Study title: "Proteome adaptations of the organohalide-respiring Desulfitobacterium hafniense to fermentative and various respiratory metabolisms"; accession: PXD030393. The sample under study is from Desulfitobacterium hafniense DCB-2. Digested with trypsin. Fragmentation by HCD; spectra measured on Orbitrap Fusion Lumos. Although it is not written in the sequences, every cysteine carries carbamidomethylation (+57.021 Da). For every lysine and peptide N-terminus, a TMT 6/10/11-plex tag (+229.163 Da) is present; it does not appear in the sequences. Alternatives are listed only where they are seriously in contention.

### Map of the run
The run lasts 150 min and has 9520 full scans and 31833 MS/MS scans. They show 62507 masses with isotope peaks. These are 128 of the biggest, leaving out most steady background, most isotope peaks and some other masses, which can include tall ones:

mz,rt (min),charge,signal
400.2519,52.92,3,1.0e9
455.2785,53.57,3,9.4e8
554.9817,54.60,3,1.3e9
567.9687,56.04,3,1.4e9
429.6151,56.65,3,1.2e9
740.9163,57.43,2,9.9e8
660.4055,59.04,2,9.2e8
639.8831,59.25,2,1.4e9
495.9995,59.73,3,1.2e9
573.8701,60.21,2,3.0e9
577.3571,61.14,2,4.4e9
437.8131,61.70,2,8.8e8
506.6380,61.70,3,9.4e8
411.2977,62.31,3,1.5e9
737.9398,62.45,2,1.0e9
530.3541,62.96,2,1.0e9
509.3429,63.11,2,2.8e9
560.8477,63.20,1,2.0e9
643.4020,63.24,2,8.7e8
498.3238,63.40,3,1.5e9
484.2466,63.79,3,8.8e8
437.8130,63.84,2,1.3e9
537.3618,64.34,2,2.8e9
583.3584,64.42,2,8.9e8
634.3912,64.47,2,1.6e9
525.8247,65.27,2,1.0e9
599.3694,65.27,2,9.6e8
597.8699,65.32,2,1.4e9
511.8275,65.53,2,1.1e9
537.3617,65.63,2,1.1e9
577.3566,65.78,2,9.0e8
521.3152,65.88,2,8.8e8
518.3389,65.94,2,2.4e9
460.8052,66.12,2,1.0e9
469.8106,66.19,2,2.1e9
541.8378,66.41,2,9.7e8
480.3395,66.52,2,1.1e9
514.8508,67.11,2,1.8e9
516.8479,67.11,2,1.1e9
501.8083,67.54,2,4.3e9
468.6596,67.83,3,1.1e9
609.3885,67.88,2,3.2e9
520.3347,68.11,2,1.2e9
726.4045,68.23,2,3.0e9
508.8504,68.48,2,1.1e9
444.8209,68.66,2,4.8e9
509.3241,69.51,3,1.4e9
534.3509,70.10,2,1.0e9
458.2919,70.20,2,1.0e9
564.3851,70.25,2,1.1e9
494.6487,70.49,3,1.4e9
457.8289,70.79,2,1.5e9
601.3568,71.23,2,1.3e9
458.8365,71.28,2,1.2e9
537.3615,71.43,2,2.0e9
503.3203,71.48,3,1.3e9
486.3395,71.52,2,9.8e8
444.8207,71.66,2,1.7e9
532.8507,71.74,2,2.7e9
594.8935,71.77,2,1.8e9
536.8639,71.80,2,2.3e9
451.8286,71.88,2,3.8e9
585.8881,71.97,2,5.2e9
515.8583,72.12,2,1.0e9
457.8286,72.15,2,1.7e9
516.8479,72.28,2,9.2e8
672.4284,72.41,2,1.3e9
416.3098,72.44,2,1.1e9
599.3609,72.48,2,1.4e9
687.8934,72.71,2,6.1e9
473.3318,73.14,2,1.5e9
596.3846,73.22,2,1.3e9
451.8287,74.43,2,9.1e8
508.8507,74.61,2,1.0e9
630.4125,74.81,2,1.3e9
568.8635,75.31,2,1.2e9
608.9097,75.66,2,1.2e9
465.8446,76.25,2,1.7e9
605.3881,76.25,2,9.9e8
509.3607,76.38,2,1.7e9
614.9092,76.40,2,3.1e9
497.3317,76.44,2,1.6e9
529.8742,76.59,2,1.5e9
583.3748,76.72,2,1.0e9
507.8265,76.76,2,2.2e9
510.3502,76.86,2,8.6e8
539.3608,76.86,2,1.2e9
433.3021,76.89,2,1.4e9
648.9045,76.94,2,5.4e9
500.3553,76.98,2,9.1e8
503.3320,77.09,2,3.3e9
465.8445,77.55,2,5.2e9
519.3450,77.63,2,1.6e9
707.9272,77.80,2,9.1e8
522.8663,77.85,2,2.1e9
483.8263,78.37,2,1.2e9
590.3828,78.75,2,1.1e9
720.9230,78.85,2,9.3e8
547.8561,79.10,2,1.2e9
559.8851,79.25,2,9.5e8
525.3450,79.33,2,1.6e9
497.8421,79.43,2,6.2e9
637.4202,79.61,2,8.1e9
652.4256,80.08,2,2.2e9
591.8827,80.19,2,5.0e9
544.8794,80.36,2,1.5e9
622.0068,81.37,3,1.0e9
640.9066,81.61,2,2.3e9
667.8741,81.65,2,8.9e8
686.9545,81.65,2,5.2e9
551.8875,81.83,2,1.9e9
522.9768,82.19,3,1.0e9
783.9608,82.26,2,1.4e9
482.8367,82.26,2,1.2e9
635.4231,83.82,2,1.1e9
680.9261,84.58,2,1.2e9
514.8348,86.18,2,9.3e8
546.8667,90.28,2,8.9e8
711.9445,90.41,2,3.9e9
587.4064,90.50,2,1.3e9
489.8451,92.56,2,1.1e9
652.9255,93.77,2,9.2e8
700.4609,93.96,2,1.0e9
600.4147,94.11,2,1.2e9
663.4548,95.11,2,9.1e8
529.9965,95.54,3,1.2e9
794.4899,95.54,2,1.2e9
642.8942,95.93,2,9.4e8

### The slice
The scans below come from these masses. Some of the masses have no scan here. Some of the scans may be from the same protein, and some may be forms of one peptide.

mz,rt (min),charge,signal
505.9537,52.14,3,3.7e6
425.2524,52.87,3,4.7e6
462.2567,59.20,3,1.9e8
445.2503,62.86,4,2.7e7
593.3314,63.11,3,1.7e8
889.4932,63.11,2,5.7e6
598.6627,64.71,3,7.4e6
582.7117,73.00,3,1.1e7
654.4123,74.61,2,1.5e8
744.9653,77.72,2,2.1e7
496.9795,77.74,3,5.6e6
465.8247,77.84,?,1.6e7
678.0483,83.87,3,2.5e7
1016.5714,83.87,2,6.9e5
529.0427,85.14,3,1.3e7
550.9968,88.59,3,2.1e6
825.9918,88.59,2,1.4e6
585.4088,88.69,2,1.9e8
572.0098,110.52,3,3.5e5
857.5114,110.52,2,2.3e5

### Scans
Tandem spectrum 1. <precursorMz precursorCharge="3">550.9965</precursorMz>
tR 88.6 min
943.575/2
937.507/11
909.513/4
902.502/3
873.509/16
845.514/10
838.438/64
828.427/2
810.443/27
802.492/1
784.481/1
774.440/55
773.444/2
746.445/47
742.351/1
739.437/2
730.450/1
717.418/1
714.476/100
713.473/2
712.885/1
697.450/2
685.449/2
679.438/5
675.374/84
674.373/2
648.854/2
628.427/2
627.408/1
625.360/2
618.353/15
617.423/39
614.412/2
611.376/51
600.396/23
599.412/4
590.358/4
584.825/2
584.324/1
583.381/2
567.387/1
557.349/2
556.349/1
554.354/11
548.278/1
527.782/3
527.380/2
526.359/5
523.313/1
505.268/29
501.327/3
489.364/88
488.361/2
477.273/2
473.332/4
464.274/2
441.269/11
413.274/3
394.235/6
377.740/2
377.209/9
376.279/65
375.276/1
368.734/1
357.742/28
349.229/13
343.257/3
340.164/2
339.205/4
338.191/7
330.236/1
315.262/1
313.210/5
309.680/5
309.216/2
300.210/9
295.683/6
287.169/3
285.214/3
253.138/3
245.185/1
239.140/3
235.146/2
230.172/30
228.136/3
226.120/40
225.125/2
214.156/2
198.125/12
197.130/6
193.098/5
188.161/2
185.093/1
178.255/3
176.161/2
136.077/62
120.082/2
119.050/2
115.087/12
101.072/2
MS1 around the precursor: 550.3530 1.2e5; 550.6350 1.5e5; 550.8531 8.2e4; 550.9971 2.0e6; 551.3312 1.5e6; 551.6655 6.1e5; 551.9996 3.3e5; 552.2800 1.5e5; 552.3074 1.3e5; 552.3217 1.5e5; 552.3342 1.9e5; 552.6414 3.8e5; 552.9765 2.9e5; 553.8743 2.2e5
Peptide: M[+15.9949]QLGYVPQLK, 99%
Fragment assignments: {"Imm-Q": 101.072, "Imm-Y": 136.077, "int VP": 197.130, "int PQ-CO": 198.125, "int PQ": 226.120, "cleaved tag": 230.172, "y(2)²⁺": 245.185, "y(3)²⁺": 309.216, "int PQL": 339.205, "y(4)-NH3²⁺": 349.229, "y(4)²⁺": 357.742, "y(1)": 376.279, "b(1)": 377.209, "b(2)-CH4SO": 441.269, "a(2)": 477.273, "y(2)": 489.364, "b(2)": 505.268, "b(3)-CH4SO": 554.354, "a(3)": 590.358, "y(3)-H2O": 599.412, "y(3)-NH3": 600.396, "b(4)-CH4SO": 611.376, "y(3)": 617.423, "b(3)": 618.353, "b(4)": 675.374, "y(4)-NH3": 697.450, "y(4)": 714.476, "b(5)-CH4SO": 774.440, "a(5)": 810.443, "b(5)": 838.438, "b(6)-CH4SO": 873.509, "a(6)": 909.513, "b(6)": 937.507}

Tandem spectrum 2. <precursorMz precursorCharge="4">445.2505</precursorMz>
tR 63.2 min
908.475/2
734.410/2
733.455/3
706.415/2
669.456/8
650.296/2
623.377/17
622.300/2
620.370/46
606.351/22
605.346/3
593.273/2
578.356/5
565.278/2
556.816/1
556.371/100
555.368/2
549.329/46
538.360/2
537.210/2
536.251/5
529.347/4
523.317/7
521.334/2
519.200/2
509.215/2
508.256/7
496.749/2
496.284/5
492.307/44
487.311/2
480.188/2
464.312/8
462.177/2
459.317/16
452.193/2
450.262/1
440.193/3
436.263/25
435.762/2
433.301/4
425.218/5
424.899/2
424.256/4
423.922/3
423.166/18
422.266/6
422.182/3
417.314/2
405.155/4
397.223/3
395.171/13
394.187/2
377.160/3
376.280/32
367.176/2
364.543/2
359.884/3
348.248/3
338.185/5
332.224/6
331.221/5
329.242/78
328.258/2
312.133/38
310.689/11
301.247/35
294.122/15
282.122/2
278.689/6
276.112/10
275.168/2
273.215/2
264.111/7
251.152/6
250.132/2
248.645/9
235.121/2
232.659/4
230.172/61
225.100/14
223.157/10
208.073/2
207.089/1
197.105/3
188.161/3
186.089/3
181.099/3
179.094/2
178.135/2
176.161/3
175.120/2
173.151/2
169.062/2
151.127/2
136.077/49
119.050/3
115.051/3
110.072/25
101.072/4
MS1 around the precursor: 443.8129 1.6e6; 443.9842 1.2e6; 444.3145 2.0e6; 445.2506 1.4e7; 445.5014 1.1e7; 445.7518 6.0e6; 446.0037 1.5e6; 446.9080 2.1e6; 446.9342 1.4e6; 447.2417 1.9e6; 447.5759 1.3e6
Peptide: VYGGQSSHIPM[+15.9949]K, 99%
Fragment assignments: {"Imm-Q": 101.072, "Imm-H": 110.072, "int GG": 115.051, "Imm-Y": 136.077, "int GQ": 186.089, "int SH-CO": 197.105, "int SH-H2O": 207.089, "int HI-CO": 223.157, "int SH": 225.100, "cleaved tag": 230.172, "int HI": 251.152, "y(3)-CH4SO²⁺": 278.689, "int SSH-H2O": 294.122, "a(1)": 301.247, "y(3)²⁺": 310.689, "int SSH": 312.133, "b(1)": 329.242, "int SHI": 338.185, "y(1)": 376.280, "int SSHI": 425.218, "y(5)²⁺": 435.762, "int QSSH": 440.193, "y(2)-CH4SO": 459.317, "a(2)": 464.312, "b(2)": 492.307, "a(3)": 521.334, "y(2)": 523.317, "b(3)": 549.329, "y(3)-CH4SO": 556.371, "a(4)": 578.356, "b(4)": 606.351, "y(3)": 620.370, "y(4)-CH4SO": 669.456, "a(5)": 706.415, "y(4)": 733.455, "b(5)": 734.410, "b(7)": 908.475}

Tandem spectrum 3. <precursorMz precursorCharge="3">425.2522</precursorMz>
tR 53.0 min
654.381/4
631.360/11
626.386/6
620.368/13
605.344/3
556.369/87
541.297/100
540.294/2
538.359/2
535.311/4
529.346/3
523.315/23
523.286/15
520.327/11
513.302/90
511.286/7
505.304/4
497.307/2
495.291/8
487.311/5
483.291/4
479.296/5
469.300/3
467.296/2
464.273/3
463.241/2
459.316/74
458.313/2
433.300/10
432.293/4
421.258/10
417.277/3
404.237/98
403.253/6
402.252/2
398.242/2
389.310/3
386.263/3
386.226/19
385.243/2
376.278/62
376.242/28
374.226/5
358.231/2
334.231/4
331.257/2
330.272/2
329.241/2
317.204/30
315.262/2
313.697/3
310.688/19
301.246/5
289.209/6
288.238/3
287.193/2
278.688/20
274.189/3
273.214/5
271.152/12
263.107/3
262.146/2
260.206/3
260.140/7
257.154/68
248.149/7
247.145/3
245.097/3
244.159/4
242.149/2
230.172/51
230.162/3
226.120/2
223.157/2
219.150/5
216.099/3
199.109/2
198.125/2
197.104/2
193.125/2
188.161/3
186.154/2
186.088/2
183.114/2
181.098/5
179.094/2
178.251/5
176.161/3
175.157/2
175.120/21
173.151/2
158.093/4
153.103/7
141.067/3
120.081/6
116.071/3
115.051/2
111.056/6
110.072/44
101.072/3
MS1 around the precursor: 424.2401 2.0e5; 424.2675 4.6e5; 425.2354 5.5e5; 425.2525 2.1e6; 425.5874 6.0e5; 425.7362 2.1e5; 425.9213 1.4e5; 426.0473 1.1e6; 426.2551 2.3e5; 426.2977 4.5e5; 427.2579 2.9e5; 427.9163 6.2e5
Against scan 2, the neutral mass is about 504.24 Da lighter. Recurring here: scan 2's y(1), y(2), y(3) and y(3)²⁺. Moved by the same mass: scan 2's b(7) to 404.237 (b(2) here).
Peptide: SSHIPM[+15.9949]K, 99%
Fragment assignments: {"Imm-H": 110.072, "cleaved tag": 230.172, "int PM[+15.9949]": 245.097, "b(3)-H2O²⁺": 262.146, "b(3)²⁺": 271.152, "y(3)-CH4SO²⁺": 278.688, "a(1)": 289.209, "y(3)²⁺": 310.688, "b(1)": 317.204, "a(2)": 376.242, "y(1)": 376.278, "b(2)-H2O": 386.226, "b(2)": 404.237, "y(2)-CH4SO": 459.316, "y(2)-H2O": 505.304, "a(3)": 513.302, "b(3)-H2O": 523.286, "y(2)": 523.315, "b(3)": 541.297, "y(3)-CH4SO": 556.369, "y(3)": 620.368, "a(4)": 626.386, "b(4)": 654.381}

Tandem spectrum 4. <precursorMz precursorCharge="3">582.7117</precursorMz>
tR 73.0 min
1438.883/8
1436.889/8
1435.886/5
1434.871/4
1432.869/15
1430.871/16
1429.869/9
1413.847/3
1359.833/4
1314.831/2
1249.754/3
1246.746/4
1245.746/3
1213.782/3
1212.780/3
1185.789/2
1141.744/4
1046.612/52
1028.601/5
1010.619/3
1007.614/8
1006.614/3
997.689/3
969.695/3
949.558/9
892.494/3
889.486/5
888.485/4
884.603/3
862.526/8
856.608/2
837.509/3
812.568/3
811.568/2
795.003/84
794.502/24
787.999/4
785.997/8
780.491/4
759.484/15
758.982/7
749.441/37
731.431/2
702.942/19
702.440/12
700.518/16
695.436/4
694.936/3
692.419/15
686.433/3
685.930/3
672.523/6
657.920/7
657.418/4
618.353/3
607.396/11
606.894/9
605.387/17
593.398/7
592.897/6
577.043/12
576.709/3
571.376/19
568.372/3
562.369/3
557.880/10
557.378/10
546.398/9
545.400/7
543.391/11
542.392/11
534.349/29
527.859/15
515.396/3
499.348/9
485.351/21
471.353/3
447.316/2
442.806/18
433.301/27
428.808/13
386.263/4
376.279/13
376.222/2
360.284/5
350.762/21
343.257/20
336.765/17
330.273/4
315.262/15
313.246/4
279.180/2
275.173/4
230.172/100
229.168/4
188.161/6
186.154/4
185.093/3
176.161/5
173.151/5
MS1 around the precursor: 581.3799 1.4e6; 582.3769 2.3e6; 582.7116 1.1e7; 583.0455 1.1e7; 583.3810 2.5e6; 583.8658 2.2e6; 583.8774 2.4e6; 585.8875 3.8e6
Peptide: LKPSLGSATGK, 99%
Fragment assignments: {"int PS": 185.093, "cleaved tag": 230.172, "a(1)": 315.262, "b(1)": 343.257, "b(2)²⁺": 350.762, "y(1)": 376.279, "y(2)": 433.301, "b(4)²⁺": 442.806, "b(5)²⁺": 499.348, "b(6)²⁺": 527.859, "y(3)": 534.349, "b(7)-H2O²⁺": 562.369, "b(7)²⁺": 571.376, "parent-H2O³⁺": 576.709, "y(4)": 605.387, "b(8)²⁺": 606.894, "b(8)²⁺+i": 607.396, "b(9)²⁺": 657.418, "a(2)": 672.523, "b(10)²⁺": 685.930, "b(10)²⁺+i": 686.433, "y(5)": 692.419, "b(2)": 700.518, "y(10)²⁺": 702.440, "y(10)²⁺+i": 702.942, "y(6)-H2O": 731.431, "y(6)": 749.441, "a(4)": 856.608, "y(7)": 862.526, "b(4)": 884.603, "y(8)": 949.558, "a(5)": 969.695, "b(5)": 997.689, "y(9)-H2O": 1028.601, "y(9)": 1046.612, "b(7)": 1141.744, "b(8)": 1212.780, "b(8)+i": 1213.782}

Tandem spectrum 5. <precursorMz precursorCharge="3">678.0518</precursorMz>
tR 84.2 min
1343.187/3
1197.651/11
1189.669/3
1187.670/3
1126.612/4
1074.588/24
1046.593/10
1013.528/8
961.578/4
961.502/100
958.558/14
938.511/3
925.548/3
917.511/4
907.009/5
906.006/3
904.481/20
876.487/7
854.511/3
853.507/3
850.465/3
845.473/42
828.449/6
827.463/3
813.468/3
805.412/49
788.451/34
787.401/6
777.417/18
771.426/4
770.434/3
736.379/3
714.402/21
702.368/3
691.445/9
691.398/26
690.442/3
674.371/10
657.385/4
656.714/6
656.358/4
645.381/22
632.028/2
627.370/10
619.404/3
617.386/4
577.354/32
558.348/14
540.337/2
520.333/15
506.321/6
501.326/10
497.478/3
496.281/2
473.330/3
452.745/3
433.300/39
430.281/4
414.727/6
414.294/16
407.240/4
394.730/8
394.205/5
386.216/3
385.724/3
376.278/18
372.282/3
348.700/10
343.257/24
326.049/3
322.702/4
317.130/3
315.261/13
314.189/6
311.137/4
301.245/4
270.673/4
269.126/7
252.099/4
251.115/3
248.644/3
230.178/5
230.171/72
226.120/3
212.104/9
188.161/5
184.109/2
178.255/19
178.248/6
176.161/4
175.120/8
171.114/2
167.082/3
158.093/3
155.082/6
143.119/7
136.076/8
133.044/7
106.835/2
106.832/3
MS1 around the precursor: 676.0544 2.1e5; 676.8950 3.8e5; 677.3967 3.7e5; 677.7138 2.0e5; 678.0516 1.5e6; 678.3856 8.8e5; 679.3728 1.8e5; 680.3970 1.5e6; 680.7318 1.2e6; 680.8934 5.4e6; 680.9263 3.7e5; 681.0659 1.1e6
Peptide: IASGSCVGIIGPNGSGK, 99%
Fragment assignments: {"Imm-C(cam)": 133.044, "int GI-CO": 143.119, "int GP": 155.082, "int GI": 171.114, "int PN-CO": 184.109, "int PN": 212.104, "cleaved tag": 230.171, "int GPN": 269.126, "a(1)": 315.261, "int CVG": 317.130, "b(1)": 343.257, "y(1)": 376.278, "y(6)-H2O²⁺": 385.724, "y(6)-NH3²⁺": 386.216, "y(6)²⁺": 394.730, "b(2)": 414.294, "y(7)-NH3²⁺": 414.727, "y(2)": 433.300, "a(3)": 473.330, "b(3)": 501.326, "y(3)": 520.333, "b(4)-H2O": 540.337, "b(4)": 558.348, "y(4)": 577.354, "a(5)": 617.386, "b(5)-H2O": 627.370, "b(5)": 645.381, "y(5)-NH3": 674.371, "y(5)": 691.398, "y(6)-H2O": 770.434, "y(6)-NH3": 771.426, "a(6)": 777.417, "b(6)-H2O": 787.401, "y(6)": 788.451, "b(6)": 805.412, "y(7)-H2O": 827.463, "y(7)-NH3": 828.449, "y(7)": 845.473, "a(7)": 876.487, "b(7)": 904.481, "y(8)": 958.558, "b(8)": 961.502, "a(9)": 1046.593, "b(9)": 1074.588, "b(10)": 1187.670}

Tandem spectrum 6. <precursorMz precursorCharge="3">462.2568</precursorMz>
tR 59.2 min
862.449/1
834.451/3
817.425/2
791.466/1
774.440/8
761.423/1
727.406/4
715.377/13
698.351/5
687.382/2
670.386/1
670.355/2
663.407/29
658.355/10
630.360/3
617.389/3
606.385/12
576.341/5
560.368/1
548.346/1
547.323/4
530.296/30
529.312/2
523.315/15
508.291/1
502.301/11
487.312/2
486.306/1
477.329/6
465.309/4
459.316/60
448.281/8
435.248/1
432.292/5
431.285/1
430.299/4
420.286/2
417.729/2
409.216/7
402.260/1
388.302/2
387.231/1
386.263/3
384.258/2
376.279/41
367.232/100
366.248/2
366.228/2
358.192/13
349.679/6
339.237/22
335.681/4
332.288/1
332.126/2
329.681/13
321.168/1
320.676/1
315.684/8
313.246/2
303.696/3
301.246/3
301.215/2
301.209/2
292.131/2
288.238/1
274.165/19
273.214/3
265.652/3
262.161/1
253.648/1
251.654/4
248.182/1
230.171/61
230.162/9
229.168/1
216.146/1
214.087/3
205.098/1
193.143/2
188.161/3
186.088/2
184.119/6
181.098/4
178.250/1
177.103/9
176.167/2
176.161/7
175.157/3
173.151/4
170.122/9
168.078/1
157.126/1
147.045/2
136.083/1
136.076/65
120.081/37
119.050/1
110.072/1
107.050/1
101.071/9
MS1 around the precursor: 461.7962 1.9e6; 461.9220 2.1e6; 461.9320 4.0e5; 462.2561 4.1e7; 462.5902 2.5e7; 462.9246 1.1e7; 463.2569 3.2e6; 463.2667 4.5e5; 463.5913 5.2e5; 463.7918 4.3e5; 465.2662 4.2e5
Peptide: HYQGFM[+15.9949]K, 99%
Fragment assignments: {"Imm-Q": 101.071, "Imm-H": 110.072, "Imm-F": 120.081, "Imm-Y": 136.076, "int GF-CO": 177.103, "b(1)²⁺": 184.119, "int QG": 186.088, "int GF": 205.098, "y(2)-CH4SO²⁺": 230.162, "cleaved tag": 230.171, "y(2)-NH3²⁺": 253.648, "y(2)²⁺": 262.161, "b(2)²⁺": 265.652, "int YQ": 292.131, "b(3)-H2O²⁺": 320.676, "b(3)-NH3²⁺": 321.168, "b(3)²⁺": 329.681, "a(1)": 339.237, "b(4)-NH3²⁺": 349.679, "b(4)²⁺": 358.192, "b(1)": 367.232, "y(1)": 376.279, "y(2)-CH4SO": 459.316, "a(2)": 502.301, "y(2)": 523.315, "b(2)": 530.296, "y(3)-CH4SO": 606.385, "a(3)": 630.360, "b(3)": 658.355, "y(4)-CH4SO": 663.407, "y(3)": 670.386, "a(4)": 687.382, "b(4)-NH3": 698.351, "b(4)": 715.377, "y(4)": 727.406, "y(5)-CH4SO": 791.466, "a(5)": 834.451, "b(5)": 862.449}

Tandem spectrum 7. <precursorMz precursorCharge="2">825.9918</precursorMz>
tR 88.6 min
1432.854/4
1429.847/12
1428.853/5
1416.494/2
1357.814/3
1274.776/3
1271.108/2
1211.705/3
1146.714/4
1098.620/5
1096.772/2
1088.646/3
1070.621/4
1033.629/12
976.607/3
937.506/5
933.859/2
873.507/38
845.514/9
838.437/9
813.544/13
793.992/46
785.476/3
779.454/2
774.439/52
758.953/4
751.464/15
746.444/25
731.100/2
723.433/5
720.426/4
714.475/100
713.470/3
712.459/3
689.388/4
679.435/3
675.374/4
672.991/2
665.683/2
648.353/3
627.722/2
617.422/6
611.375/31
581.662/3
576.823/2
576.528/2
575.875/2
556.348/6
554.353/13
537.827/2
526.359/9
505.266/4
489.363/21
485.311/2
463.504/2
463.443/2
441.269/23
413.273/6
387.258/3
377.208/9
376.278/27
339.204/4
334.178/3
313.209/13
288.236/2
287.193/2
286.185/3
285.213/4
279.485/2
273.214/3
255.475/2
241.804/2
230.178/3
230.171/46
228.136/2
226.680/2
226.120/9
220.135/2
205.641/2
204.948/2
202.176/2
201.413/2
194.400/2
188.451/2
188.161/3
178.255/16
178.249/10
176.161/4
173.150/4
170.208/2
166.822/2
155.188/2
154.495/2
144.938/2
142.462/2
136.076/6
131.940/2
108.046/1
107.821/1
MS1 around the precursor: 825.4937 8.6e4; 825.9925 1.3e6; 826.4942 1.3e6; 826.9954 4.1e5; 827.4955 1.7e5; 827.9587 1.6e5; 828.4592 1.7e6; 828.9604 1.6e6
The same neutral mass as scan 1, at another charge and at about the same time. Shared peaks include scan 1's b(2), b(4), b(5), b(6), y(1), y(2), y(3) and y(4).
Peptide: M[+15.9949]QLGYVPQLK, 99%
Fragment assignments: {"Imm-Y": 136.076, "cleaved tag": 230.171, "int LGY": 334.178, "int PQL": 339.204, "y(1)": 376.278, "b(1)": 377.208, "b(2)-CH4SO": 441.269, "y(2)": 489.363, "b(2)": 505.266, "b(3)-CH4SO": 554.353, "b(4)-CH4SO": 611.375, "y(3)": 617.422, "b(4)": 675.374, "y(4)": 714.475, "b(5)-CH4SO": 774.439, "parent-CH4SO²⁺": 793.992, "y(5)": 813.544, "b(5)": 838.437, "b(6)-CH4SO": 873.507, "b(6)": 937.506, "y(6)": 976.607, "y(7)": 1033.629, "b(8)-CH4SO": 1098.620, "y(8)": 1146.714, "b(9)-CH4SO": 1211.705, "y(9)": 1274.776}

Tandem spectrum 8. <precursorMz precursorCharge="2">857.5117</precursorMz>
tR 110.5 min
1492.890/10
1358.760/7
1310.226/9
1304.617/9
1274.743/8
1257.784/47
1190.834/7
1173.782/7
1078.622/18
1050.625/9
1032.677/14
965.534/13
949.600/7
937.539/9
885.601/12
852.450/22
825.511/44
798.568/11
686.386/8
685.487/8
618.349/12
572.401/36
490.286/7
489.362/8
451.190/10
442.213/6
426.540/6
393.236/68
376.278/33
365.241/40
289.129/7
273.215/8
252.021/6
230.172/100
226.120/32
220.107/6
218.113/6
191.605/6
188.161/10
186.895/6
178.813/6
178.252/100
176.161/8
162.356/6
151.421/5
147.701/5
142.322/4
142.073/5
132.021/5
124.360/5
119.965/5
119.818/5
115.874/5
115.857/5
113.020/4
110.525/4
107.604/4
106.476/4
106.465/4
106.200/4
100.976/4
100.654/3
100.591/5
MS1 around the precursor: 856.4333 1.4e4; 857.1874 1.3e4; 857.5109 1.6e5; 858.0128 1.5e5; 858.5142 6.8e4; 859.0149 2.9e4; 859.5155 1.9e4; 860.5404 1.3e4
Peptide: YPQFSLIM[+15.9949]IK, 99%
Fragment assignments: {"cleaved tag": 230.172, "a(1)": 365.241, "y(1)": 376.278, "b(1)": 393.236, "y(2)": 489.362, "b(2)": 490.286, "y(3)-CH4SO": 572.401, "b(3)": 618.349, "y(4)-CH4SO": 685.487, "int PQFSLI": 686.386, "y(5)-CH4SO": 798.568, "parent-CH4SO²⁺": 825.511, "b(5)": 852.450, "y(6)-CH4SO": 885.601, "a(6)": 937.539, "y(6)": 949.600, "b(6)": 965.534, "y(7)-CH4SO": 1032.677, "a(7)": 1050.625, "b(7)": 1078.622, "y(9)-CH4SO": 1257.784, "b(9)-CH4SO": 1274.743}

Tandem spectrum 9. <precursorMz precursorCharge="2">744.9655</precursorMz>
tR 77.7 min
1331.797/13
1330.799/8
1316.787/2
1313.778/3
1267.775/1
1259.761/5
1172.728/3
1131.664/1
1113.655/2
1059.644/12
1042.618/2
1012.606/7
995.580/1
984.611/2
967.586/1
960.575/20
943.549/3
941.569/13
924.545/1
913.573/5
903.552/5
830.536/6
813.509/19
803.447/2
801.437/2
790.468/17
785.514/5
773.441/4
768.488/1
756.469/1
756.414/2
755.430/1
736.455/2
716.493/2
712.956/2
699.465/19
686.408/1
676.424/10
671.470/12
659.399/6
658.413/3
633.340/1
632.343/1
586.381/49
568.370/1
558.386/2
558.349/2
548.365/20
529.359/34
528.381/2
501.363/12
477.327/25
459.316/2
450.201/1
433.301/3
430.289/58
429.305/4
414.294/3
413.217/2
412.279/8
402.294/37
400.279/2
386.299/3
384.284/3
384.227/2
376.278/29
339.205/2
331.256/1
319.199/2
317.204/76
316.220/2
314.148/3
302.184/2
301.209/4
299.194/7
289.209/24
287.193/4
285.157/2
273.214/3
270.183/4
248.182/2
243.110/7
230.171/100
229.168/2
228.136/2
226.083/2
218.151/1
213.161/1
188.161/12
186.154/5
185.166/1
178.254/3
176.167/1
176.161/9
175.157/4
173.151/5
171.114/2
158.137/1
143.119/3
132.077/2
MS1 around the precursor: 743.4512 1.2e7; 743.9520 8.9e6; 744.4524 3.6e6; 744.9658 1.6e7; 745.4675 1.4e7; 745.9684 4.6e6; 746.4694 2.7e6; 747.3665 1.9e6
Peptide: SIVGLNQATK, 99%
Fragment assignments: {"int GL-CO": 143.119, "int GL": 171.114, "int IV-CO": 185.166, "int IV": 213.161, "int LN": 228.136, "cleaved tag": 230.171, "int NQ": 243.110, "int IVG": 270.183, "int GLN": 285.157, "a(1)": 289.209, "int NQA": 314.148, "b(1)": 317.204, "y(1)": 376.278, "int VGLN": 384.227, "a(2)": 402.294, "b(2)-H2O": 412.279, "int GLNQ": 413.217, "b(2)": 430.289, "y(2)-H2O": 459.316, "y(2)": 477.327, "a(3)": 501.363, "b(3)": 529.359, "y(3)": 548.365, "a(4)": 558.386, "b(4)-H2O": 568.370, "b(4)": 586.381, "y(4)-H2O": 658.413, "y(4)-NH3": 659.399, "a(5)": 671.470, "y(4)": 676.424, "b(5)": 699.465, "parent-NH3²⁺": 736.455, "y(5)-NH3": 773.441, "a(6)": 785.514, "y(5)": 790.468, "b(6)": 813.509, "y(6)": 903.552, "a(7)": 913.573, "b(7)-NH3": 924.545, "b(7)": 941.569, "y(7)-NH3": 943.549, "y(7)": 960.575, "a(8)": 984.611, "b(8)-NH3": 995.580, "b(8)": 1012.606, "y(8)-NH3": 1042.618, "y(8)": 1059.644, "b(9)": 1113.655, "y(9)": 1172.728}

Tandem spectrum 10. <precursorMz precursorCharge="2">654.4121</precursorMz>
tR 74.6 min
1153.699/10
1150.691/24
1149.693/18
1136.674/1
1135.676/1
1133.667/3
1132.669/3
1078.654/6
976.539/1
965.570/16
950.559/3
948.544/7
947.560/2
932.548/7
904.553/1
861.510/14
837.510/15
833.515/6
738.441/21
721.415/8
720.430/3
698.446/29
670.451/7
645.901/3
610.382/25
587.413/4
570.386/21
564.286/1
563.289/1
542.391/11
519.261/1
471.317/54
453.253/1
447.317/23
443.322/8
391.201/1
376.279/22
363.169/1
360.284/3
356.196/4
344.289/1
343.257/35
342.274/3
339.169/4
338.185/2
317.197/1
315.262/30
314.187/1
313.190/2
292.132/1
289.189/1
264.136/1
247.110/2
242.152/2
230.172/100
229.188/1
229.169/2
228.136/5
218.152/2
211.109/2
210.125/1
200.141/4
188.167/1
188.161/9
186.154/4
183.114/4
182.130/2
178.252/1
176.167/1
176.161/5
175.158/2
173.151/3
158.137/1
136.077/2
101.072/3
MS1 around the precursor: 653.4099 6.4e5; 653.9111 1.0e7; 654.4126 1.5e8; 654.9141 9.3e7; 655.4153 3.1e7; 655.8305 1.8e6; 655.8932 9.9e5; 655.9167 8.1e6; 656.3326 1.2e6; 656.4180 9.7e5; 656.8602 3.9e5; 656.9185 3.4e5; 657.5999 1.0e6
Peptide: IQVQYAK, 99%
Fragment assignments: {"Imm-Q": 101.072, "Imm-Y": 136.077, "int QV-CO": 200.141, "int QV": 228.136, "cleaved tag": 230.172, "int QY-CO": 264.136, "int QY": 292.132, "a(1)": 315.262, "b(1)": 343.257, "int QVQ": 356.196, "int QYA": 363.169, "y(1)": 376.279, "int VQY": 391.201, "a(2)": 443.322, "y(2)": 447.317, "b(2)": 471.317, "int QVQY": 519.261, "a(3)": 542.391, "b(3)": 570.386, "y(3)": 610.382, "parent-NH3²⁺": 645.901, "a(4)": 670.451, "b(4)": 698.446, "y(4)-H2O": 720.430, "y(4)-NH3": 721.415, "y(4)": 738.441, "a(5)": 833.515, "y(5)": 837.510, "b(5)": 861.510, "a(6)": 904.553, "b(6)": 932.548, "y(6)-NH3": 948.544, "y(6)": 965.570}

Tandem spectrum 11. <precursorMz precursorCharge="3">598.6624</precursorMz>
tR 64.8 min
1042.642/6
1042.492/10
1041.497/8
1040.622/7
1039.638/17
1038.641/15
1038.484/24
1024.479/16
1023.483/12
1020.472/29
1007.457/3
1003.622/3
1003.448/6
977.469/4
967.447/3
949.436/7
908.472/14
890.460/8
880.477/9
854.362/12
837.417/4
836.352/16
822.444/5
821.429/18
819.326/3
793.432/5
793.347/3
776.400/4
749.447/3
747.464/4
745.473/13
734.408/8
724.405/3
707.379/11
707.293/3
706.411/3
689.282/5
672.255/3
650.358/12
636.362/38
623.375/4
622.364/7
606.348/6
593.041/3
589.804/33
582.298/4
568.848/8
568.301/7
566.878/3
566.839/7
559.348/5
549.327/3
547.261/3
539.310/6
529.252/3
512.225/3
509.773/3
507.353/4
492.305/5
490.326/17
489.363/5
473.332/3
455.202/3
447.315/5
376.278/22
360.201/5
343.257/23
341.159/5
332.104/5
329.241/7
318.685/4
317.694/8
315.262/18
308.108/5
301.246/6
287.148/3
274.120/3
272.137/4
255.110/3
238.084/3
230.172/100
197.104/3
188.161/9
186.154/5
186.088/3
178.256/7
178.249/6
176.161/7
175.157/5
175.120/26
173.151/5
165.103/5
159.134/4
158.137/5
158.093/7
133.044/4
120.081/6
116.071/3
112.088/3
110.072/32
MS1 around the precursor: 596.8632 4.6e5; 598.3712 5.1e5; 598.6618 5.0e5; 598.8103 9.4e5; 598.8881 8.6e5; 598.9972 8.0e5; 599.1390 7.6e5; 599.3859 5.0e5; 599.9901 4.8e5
Against scan 2, this peptide measures about 15.99 Da heavier. The peaks in common include scan 2's b(1), b(2), b(3), b(4), b(5), b(7) and y(1). Moved by the same mass, divided by the ion's charge: scan 2's y(2) to 539.310, y(3) to 636.362, y(3)²⁺ to 318.685, y(4) to 749.447.
Peptide: VYGGQSSHIPM[+31.9898]K, 90%
Fragment assignments: {"Imm-H": 110.072, "cleaved tag": 230.172, "a(1)": 301.246, "y(3)²⁺": 318.685, "b(1)": 329.241, "y(1)": 376.278, "b(2)": 492.305, "y(2)": 539.310, "b(3)": 549.327, "b(4)": 606.348, "y(3)": 636.362, "a(5)": 706.411, "b(5)": 734.408, "y(4)": 749.447, "a(7)": 880.477, "b(7)-H2O": 890.460, "b(7)": 908.472}

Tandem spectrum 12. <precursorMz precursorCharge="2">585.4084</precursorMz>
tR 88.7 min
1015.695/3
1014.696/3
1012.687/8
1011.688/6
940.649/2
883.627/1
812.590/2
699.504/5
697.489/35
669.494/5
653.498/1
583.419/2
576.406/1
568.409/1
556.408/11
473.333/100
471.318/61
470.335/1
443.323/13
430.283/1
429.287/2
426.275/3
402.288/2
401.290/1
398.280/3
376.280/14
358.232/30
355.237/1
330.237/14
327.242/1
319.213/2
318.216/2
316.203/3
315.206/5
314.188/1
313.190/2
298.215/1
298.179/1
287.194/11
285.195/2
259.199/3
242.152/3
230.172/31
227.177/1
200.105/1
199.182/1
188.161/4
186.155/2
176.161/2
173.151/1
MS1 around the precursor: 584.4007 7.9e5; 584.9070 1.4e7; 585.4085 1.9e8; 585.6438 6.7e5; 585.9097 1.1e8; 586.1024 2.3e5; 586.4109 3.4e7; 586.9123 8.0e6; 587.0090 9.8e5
Peptide: GALIIPK, 95%
Fragment assignments: {"int LI-CO": 199.182, "int LI": 227.177, "cleaved tag": 230.172, "a(1)": 259.199, "b(1)": 287.194, "int ALI": 298.215, "a(2)": 330.237, "b(2)": 358.232, "y(1)": 376.280, "a(3)": 443.323, "b(3)": 471.318, "y(2)": 473.333, "y(3)-H2O": 568.409, "parent-H2O²⁺": 576.406, "a(5)": 669.494, "b(5)": 697.489, "y(4)": 699.504, "y(5)": 812.590, "y(6)": 883.627}

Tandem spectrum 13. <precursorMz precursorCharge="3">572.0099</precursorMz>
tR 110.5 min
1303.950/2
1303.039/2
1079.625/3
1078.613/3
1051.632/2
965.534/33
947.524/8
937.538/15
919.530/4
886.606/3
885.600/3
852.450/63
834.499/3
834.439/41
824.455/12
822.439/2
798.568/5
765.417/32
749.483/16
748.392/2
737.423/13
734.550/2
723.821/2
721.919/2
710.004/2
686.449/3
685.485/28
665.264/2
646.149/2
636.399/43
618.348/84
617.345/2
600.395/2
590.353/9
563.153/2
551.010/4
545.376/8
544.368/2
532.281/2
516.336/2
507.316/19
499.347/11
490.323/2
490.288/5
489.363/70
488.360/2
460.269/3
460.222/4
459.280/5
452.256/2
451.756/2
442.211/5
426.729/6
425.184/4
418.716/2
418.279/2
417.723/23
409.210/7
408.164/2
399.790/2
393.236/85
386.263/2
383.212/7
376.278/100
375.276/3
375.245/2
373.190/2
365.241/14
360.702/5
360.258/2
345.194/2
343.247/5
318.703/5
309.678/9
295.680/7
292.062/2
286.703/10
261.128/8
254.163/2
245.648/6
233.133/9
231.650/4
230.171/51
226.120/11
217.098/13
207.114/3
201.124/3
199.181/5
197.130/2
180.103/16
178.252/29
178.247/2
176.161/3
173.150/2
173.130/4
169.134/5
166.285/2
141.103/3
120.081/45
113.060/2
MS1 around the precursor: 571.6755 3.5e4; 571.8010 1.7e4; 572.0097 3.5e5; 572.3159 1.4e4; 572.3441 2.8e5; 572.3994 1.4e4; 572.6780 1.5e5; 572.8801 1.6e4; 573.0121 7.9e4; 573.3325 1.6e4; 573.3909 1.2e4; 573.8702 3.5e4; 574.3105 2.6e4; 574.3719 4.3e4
Same neutral mass as scan 8, in a different charge state and at about the same time. The peaks in common include that scan's b(1), b(2), b(3), b(5), b(6), b(7), y(1) and y(2).
Peptide: YPQFSLIM[+15.9949]IK, 99%
Fragment assignments: {"Imm-F": 120.081, "int SL-CO": 173.130, "int SL": 201.124, "int PQ": 226.120, "cleaved tag": 230.171, "int IM[+15.9949]-CO": 233.133, "int IM[+15.9949]": 261.128, "y(3)-CH4SO²⁺": 286.703, "y(3)²⁺": 318.703, "y(4)-CH4SO²⁺": 343.247, "a(1)": 365.241, "int PQF": 373.190, "y(4)²⁺": 375.245, "y(1)": 376.278, "b(1)": 393.236, "int PQFS": 460.222, "y(2)": 489.363, "b(2)": 490.288, "a(3)": 590.353, "b(3)": 618.348, "y(3)": 636.399, "y(4)-CH4SO": 685.485, "a(4)": 737.423, "b(4)-NH3": 748.392, "y(4)": 749.483, "b(4)": 765.417, "y(5)-CH4SO": 798.568, "a(5)": 824.455, "b(5)-H2O": 834.439, "b(5)": 852.450, "y(6)-CH4SO": 885.600, "y(6)-CH4SO+i": 886.606, "a(6)": 937.538, "b(6)-H2O": 947.524, "b(6)": 965.534, "b(7)": 1078.613, "b(7)+i": 1079.625}

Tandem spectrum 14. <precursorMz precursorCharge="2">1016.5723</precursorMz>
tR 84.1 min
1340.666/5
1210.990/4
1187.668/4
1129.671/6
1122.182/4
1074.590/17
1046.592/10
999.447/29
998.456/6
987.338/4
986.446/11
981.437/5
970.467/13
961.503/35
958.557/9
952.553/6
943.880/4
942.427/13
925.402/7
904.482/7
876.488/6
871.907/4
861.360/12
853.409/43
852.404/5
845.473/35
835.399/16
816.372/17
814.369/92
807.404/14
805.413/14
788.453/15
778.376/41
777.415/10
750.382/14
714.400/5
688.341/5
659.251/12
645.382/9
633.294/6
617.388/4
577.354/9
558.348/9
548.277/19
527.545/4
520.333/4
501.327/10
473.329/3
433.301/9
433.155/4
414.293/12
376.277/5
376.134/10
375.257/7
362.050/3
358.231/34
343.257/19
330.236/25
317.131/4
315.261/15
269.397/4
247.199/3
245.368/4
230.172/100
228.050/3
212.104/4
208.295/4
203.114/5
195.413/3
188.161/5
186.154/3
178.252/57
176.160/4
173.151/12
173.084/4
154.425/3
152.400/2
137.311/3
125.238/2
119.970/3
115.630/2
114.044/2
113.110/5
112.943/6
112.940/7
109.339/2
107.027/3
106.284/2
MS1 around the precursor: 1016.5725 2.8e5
Same neutral mass as scan 5, in a different charge state and at about the same time. The peaks in common include that scan's b(10), y(1), y(2), y(3), y(4), y(6), y(7) and y(8).
Peptide: IASGSCVGIIGPNGSGK, 99%
Fragment assignments: {"cleaved tag": 230.172, "a(1)": 315.261, "int CVG": 317.131, "b(1)": 343.257, "y(1)": 376.277, "b(2)": 414.293, "y(2)": 433.301, "a(3)": 473.329, "b(3)": 501.327, "y(3)": 520.333, "b(4)": 558.348, "y(4)": 577.354, "a(5)": 617.388, "b(5)": 645.382, "a(6)": 777.415, "y(6)": 788.453, "b(6)": 805.413, "y(7)": 845.473, "a(7)": 876.488, "b(7)": 904.482, "y(8)": 958.557, "b(8)": 961.503, "a(9)": 1046.592, "b(9)": 1074.590, "b(10)": 1187.668}

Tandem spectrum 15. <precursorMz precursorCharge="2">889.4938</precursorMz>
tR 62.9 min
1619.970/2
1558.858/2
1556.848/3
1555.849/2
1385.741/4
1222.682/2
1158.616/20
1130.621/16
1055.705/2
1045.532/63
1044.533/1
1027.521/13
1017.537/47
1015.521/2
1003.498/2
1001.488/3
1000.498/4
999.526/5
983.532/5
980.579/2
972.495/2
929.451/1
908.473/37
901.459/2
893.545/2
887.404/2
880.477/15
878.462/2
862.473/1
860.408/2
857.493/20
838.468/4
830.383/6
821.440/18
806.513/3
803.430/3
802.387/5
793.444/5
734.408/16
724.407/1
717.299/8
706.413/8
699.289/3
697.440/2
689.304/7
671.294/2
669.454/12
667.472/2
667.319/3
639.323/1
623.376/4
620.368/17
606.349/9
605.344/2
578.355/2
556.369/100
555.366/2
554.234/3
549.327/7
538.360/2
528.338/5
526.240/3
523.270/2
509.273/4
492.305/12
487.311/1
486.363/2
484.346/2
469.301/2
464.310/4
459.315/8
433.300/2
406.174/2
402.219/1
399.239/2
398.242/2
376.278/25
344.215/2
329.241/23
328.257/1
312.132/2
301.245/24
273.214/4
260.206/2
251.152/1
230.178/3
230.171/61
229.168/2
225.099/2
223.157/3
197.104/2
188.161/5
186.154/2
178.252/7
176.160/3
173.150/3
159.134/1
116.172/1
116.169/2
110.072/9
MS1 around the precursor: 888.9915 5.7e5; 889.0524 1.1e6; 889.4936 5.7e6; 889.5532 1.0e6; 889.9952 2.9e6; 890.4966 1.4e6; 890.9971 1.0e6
The same neutral mass as scan 2, in a different charge state and at about the same time. Shared peaks include that scan's b(1), b(2), b(3), b(4), b(5), b(7), y(1) and y(3).
Peptide: VYGGQSSHIPM[+15.9949]K, 99%
Fragment assignments: {"Imm-H": 110.072, "int SH-CO": 197.104, "int HI-CO": 223.157, "int SH": 225.099, "cleaved tag": 230.171, "int HI": 251.152, "a(1)": 301.245, "int SSH": 312.132, "b(1)": 329.241, "y(1)": 376.278, "int YGGQ": 406.174, "y(2)-CH4SO": 459.315, "a(2)": 464.310, "b(2)": 492.305, "b(8)²⁺": 523.270, "b(3)": 549.327, "y(3)-CH4SO": 556.369, "a(4)": 578.355, "b(4)": 606.349, "y(3)": 620.368, "y(4)-CH4SO": 669.454, "a(5)": 706.413, "b(5)": 734.408, "a(6)": 793.444, "b(6)-H2O": 803.430, "y(5)-CH4SO": 806.513, "b(6)": 821.440, "parent-CH4SO²⁺": 857.493, "a(7)": 880.477, "y(6)-CH4SO": 893.545, "b(7)": 908.473, "y(7)-CH4SO": 980.579, "a(8)": 1017.537, "b(8)-H2O": 1027.521, "b(8)": 1045.532, "a(9)": 1130.621, "b(9)": 1158.616, "y(10)-CH4SO": 1222.682, "y(11)-CH4SO": 1385.741}

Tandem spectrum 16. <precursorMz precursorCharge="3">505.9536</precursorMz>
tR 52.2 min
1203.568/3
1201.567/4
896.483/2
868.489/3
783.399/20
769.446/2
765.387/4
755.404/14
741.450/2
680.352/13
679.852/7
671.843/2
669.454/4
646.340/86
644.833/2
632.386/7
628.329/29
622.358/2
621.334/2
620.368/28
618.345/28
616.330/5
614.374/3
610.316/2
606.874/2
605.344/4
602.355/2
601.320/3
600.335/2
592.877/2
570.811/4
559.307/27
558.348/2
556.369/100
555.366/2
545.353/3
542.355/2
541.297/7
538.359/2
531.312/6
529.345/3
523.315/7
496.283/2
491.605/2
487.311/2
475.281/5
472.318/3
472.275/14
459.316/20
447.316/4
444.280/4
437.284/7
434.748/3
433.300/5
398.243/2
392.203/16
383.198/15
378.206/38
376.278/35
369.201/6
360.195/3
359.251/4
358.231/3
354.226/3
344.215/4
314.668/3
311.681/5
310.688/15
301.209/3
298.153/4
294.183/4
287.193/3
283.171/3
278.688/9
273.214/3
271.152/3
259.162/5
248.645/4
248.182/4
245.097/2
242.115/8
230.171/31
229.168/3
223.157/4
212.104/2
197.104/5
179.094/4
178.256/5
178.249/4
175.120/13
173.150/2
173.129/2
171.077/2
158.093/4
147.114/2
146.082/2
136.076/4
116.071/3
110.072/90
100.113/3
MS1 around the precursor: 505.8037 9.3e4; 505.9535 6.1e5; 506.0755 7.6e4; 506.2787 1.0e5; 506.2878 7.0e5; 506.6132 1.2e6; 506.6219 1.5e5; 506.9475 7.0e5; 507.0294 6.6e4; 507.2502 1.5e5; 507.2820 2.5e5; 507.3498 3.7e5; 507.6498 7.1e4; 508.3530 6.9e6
Against scan 3, this peptide measures about 242.10 Da heavier. Shared peaks include scan 3's y(1), y(2), y(3) and y(3)²⁺. Moved by the same mass, divided by the ion's charge: scan 3's b(1) to 559.307 (b(4) here), b(2) to 646.340 (b(5) here), b(3) to 783.399 (b(6) here), b(3)²⁺ to 392.203 (b(6)²⁺ here), b(4) to 896.483 (b(7) here).
Peptide: GGQSSHIPM[+15.9949]K, 99%
Fragment assignments: {"Imm-H": 110.072, "cleaved tag": 230.171, "int PM[+15.9949]": 245.097, "y(3)-CH4SO²⁺": 278.688, "b(1)": 287.193, "y(3)²⁺": 310.688, "b(2)": 344.215, "y(1)-NH3": 359.251, "y(1)": 376.278, "b(6)-H2O²⁺": 383.198, "b(6)²⁺": 392.203, "a(3)": 444.280, "y(2)-CH4SO": 459.316, "b(3)": 472.275, "y(2)": 523.315, "a(4)": 531.312, "b(4)-H2O": 541.297, "y(3)-CH4SO": 556.369, "b(4)": 559.307, "y(3)-H2O": 602.355, "a(5)": 618.345, "y(3)": 620.368, "b(5)-H2O": 628.329, "b(5)": 646.340, "y(4)-CH4SO": 669.454, "a(6)": 755.404, "b(6)-H2O": 765.387, "b(6)": 783.399, "a(7)": 868.489, "b(7)": 896.483}

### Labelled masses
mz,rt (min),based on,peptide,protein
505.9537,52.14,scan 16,GGQSSHIPM[+15.9949]K,secY
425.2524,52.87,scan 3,SSHIPM[+15.9949]K,secY
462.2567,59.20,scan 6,HYQGFM[+15.9949]K,secY
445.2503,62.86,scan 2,VYGGQSSHIPM[+15.9949]K,secY
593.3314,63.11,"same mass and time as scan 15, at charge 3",VYGGQSSHIPM[+15.9949]K,secY
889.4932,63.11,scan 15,VYGGQSSHIPM[+15.9949]K,secY
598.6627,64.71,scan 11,VYGGQSSHIPM[+31.9898]K,secY
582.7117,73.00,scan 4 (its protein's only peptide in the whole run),LKPSLGSATGK,Cobalamin B12-binding domain protein (B8FQI7) (rests on one peptide)
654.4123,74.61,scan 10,IQVQYAK,secY
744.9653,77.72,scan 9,SIVGLNQATK,ABC transporter related (B8FYU9)
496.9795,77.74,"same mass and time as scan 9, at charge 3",SIVGLNQATK,ABC transporter related (B8FYU9)
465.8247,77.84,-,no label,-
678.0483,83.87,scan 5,IASGSCVGIIGPNGSGK,ABC transporter related (B8FYU9)
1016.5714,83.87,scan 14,IASGSCVGIIGPNGSGK,ABC transporter related (B8FYU9)
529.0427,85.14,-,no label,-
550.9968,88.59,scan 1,M[+15.9949]QLGYVPQLK,ABC transporter related (B8FYU9)
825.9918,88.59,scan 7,M[+15.9949]QLGYVPQLK,ABC transporter related (B8FYU9)
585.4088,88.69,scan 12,GALIIPK,secY
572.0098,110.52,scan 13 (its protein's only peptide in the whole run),YPQFSLIM[+15.9949]IK,"Transcriptional regulator, Crp/Fnr family (B8FRP6) (rests on one peptide)"
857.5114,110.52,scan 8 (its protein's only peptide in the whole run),YPQFSLIM[+15.9949]IK,"Transcriptional regulator, Crp/Fnr family (B8FRP6) (rests on one peptide)"

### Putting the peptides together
- Scans 1, 5, 7, 9 and 14: 3 peptides of ABC transporter related (Dhaf_2999, B8FYU9). These scans cover residues 26-42, 48-57 and 75-84 of its 251 residues.
- Scans 2, 3, 6, 10, 11, 12, 15 and 16: 6 peptides of Protein translocase subunit SecY (secY, B8G1Y6). These scans cover residues 135-141, 236-242, 249-260 and 423-429 of its 429 residues.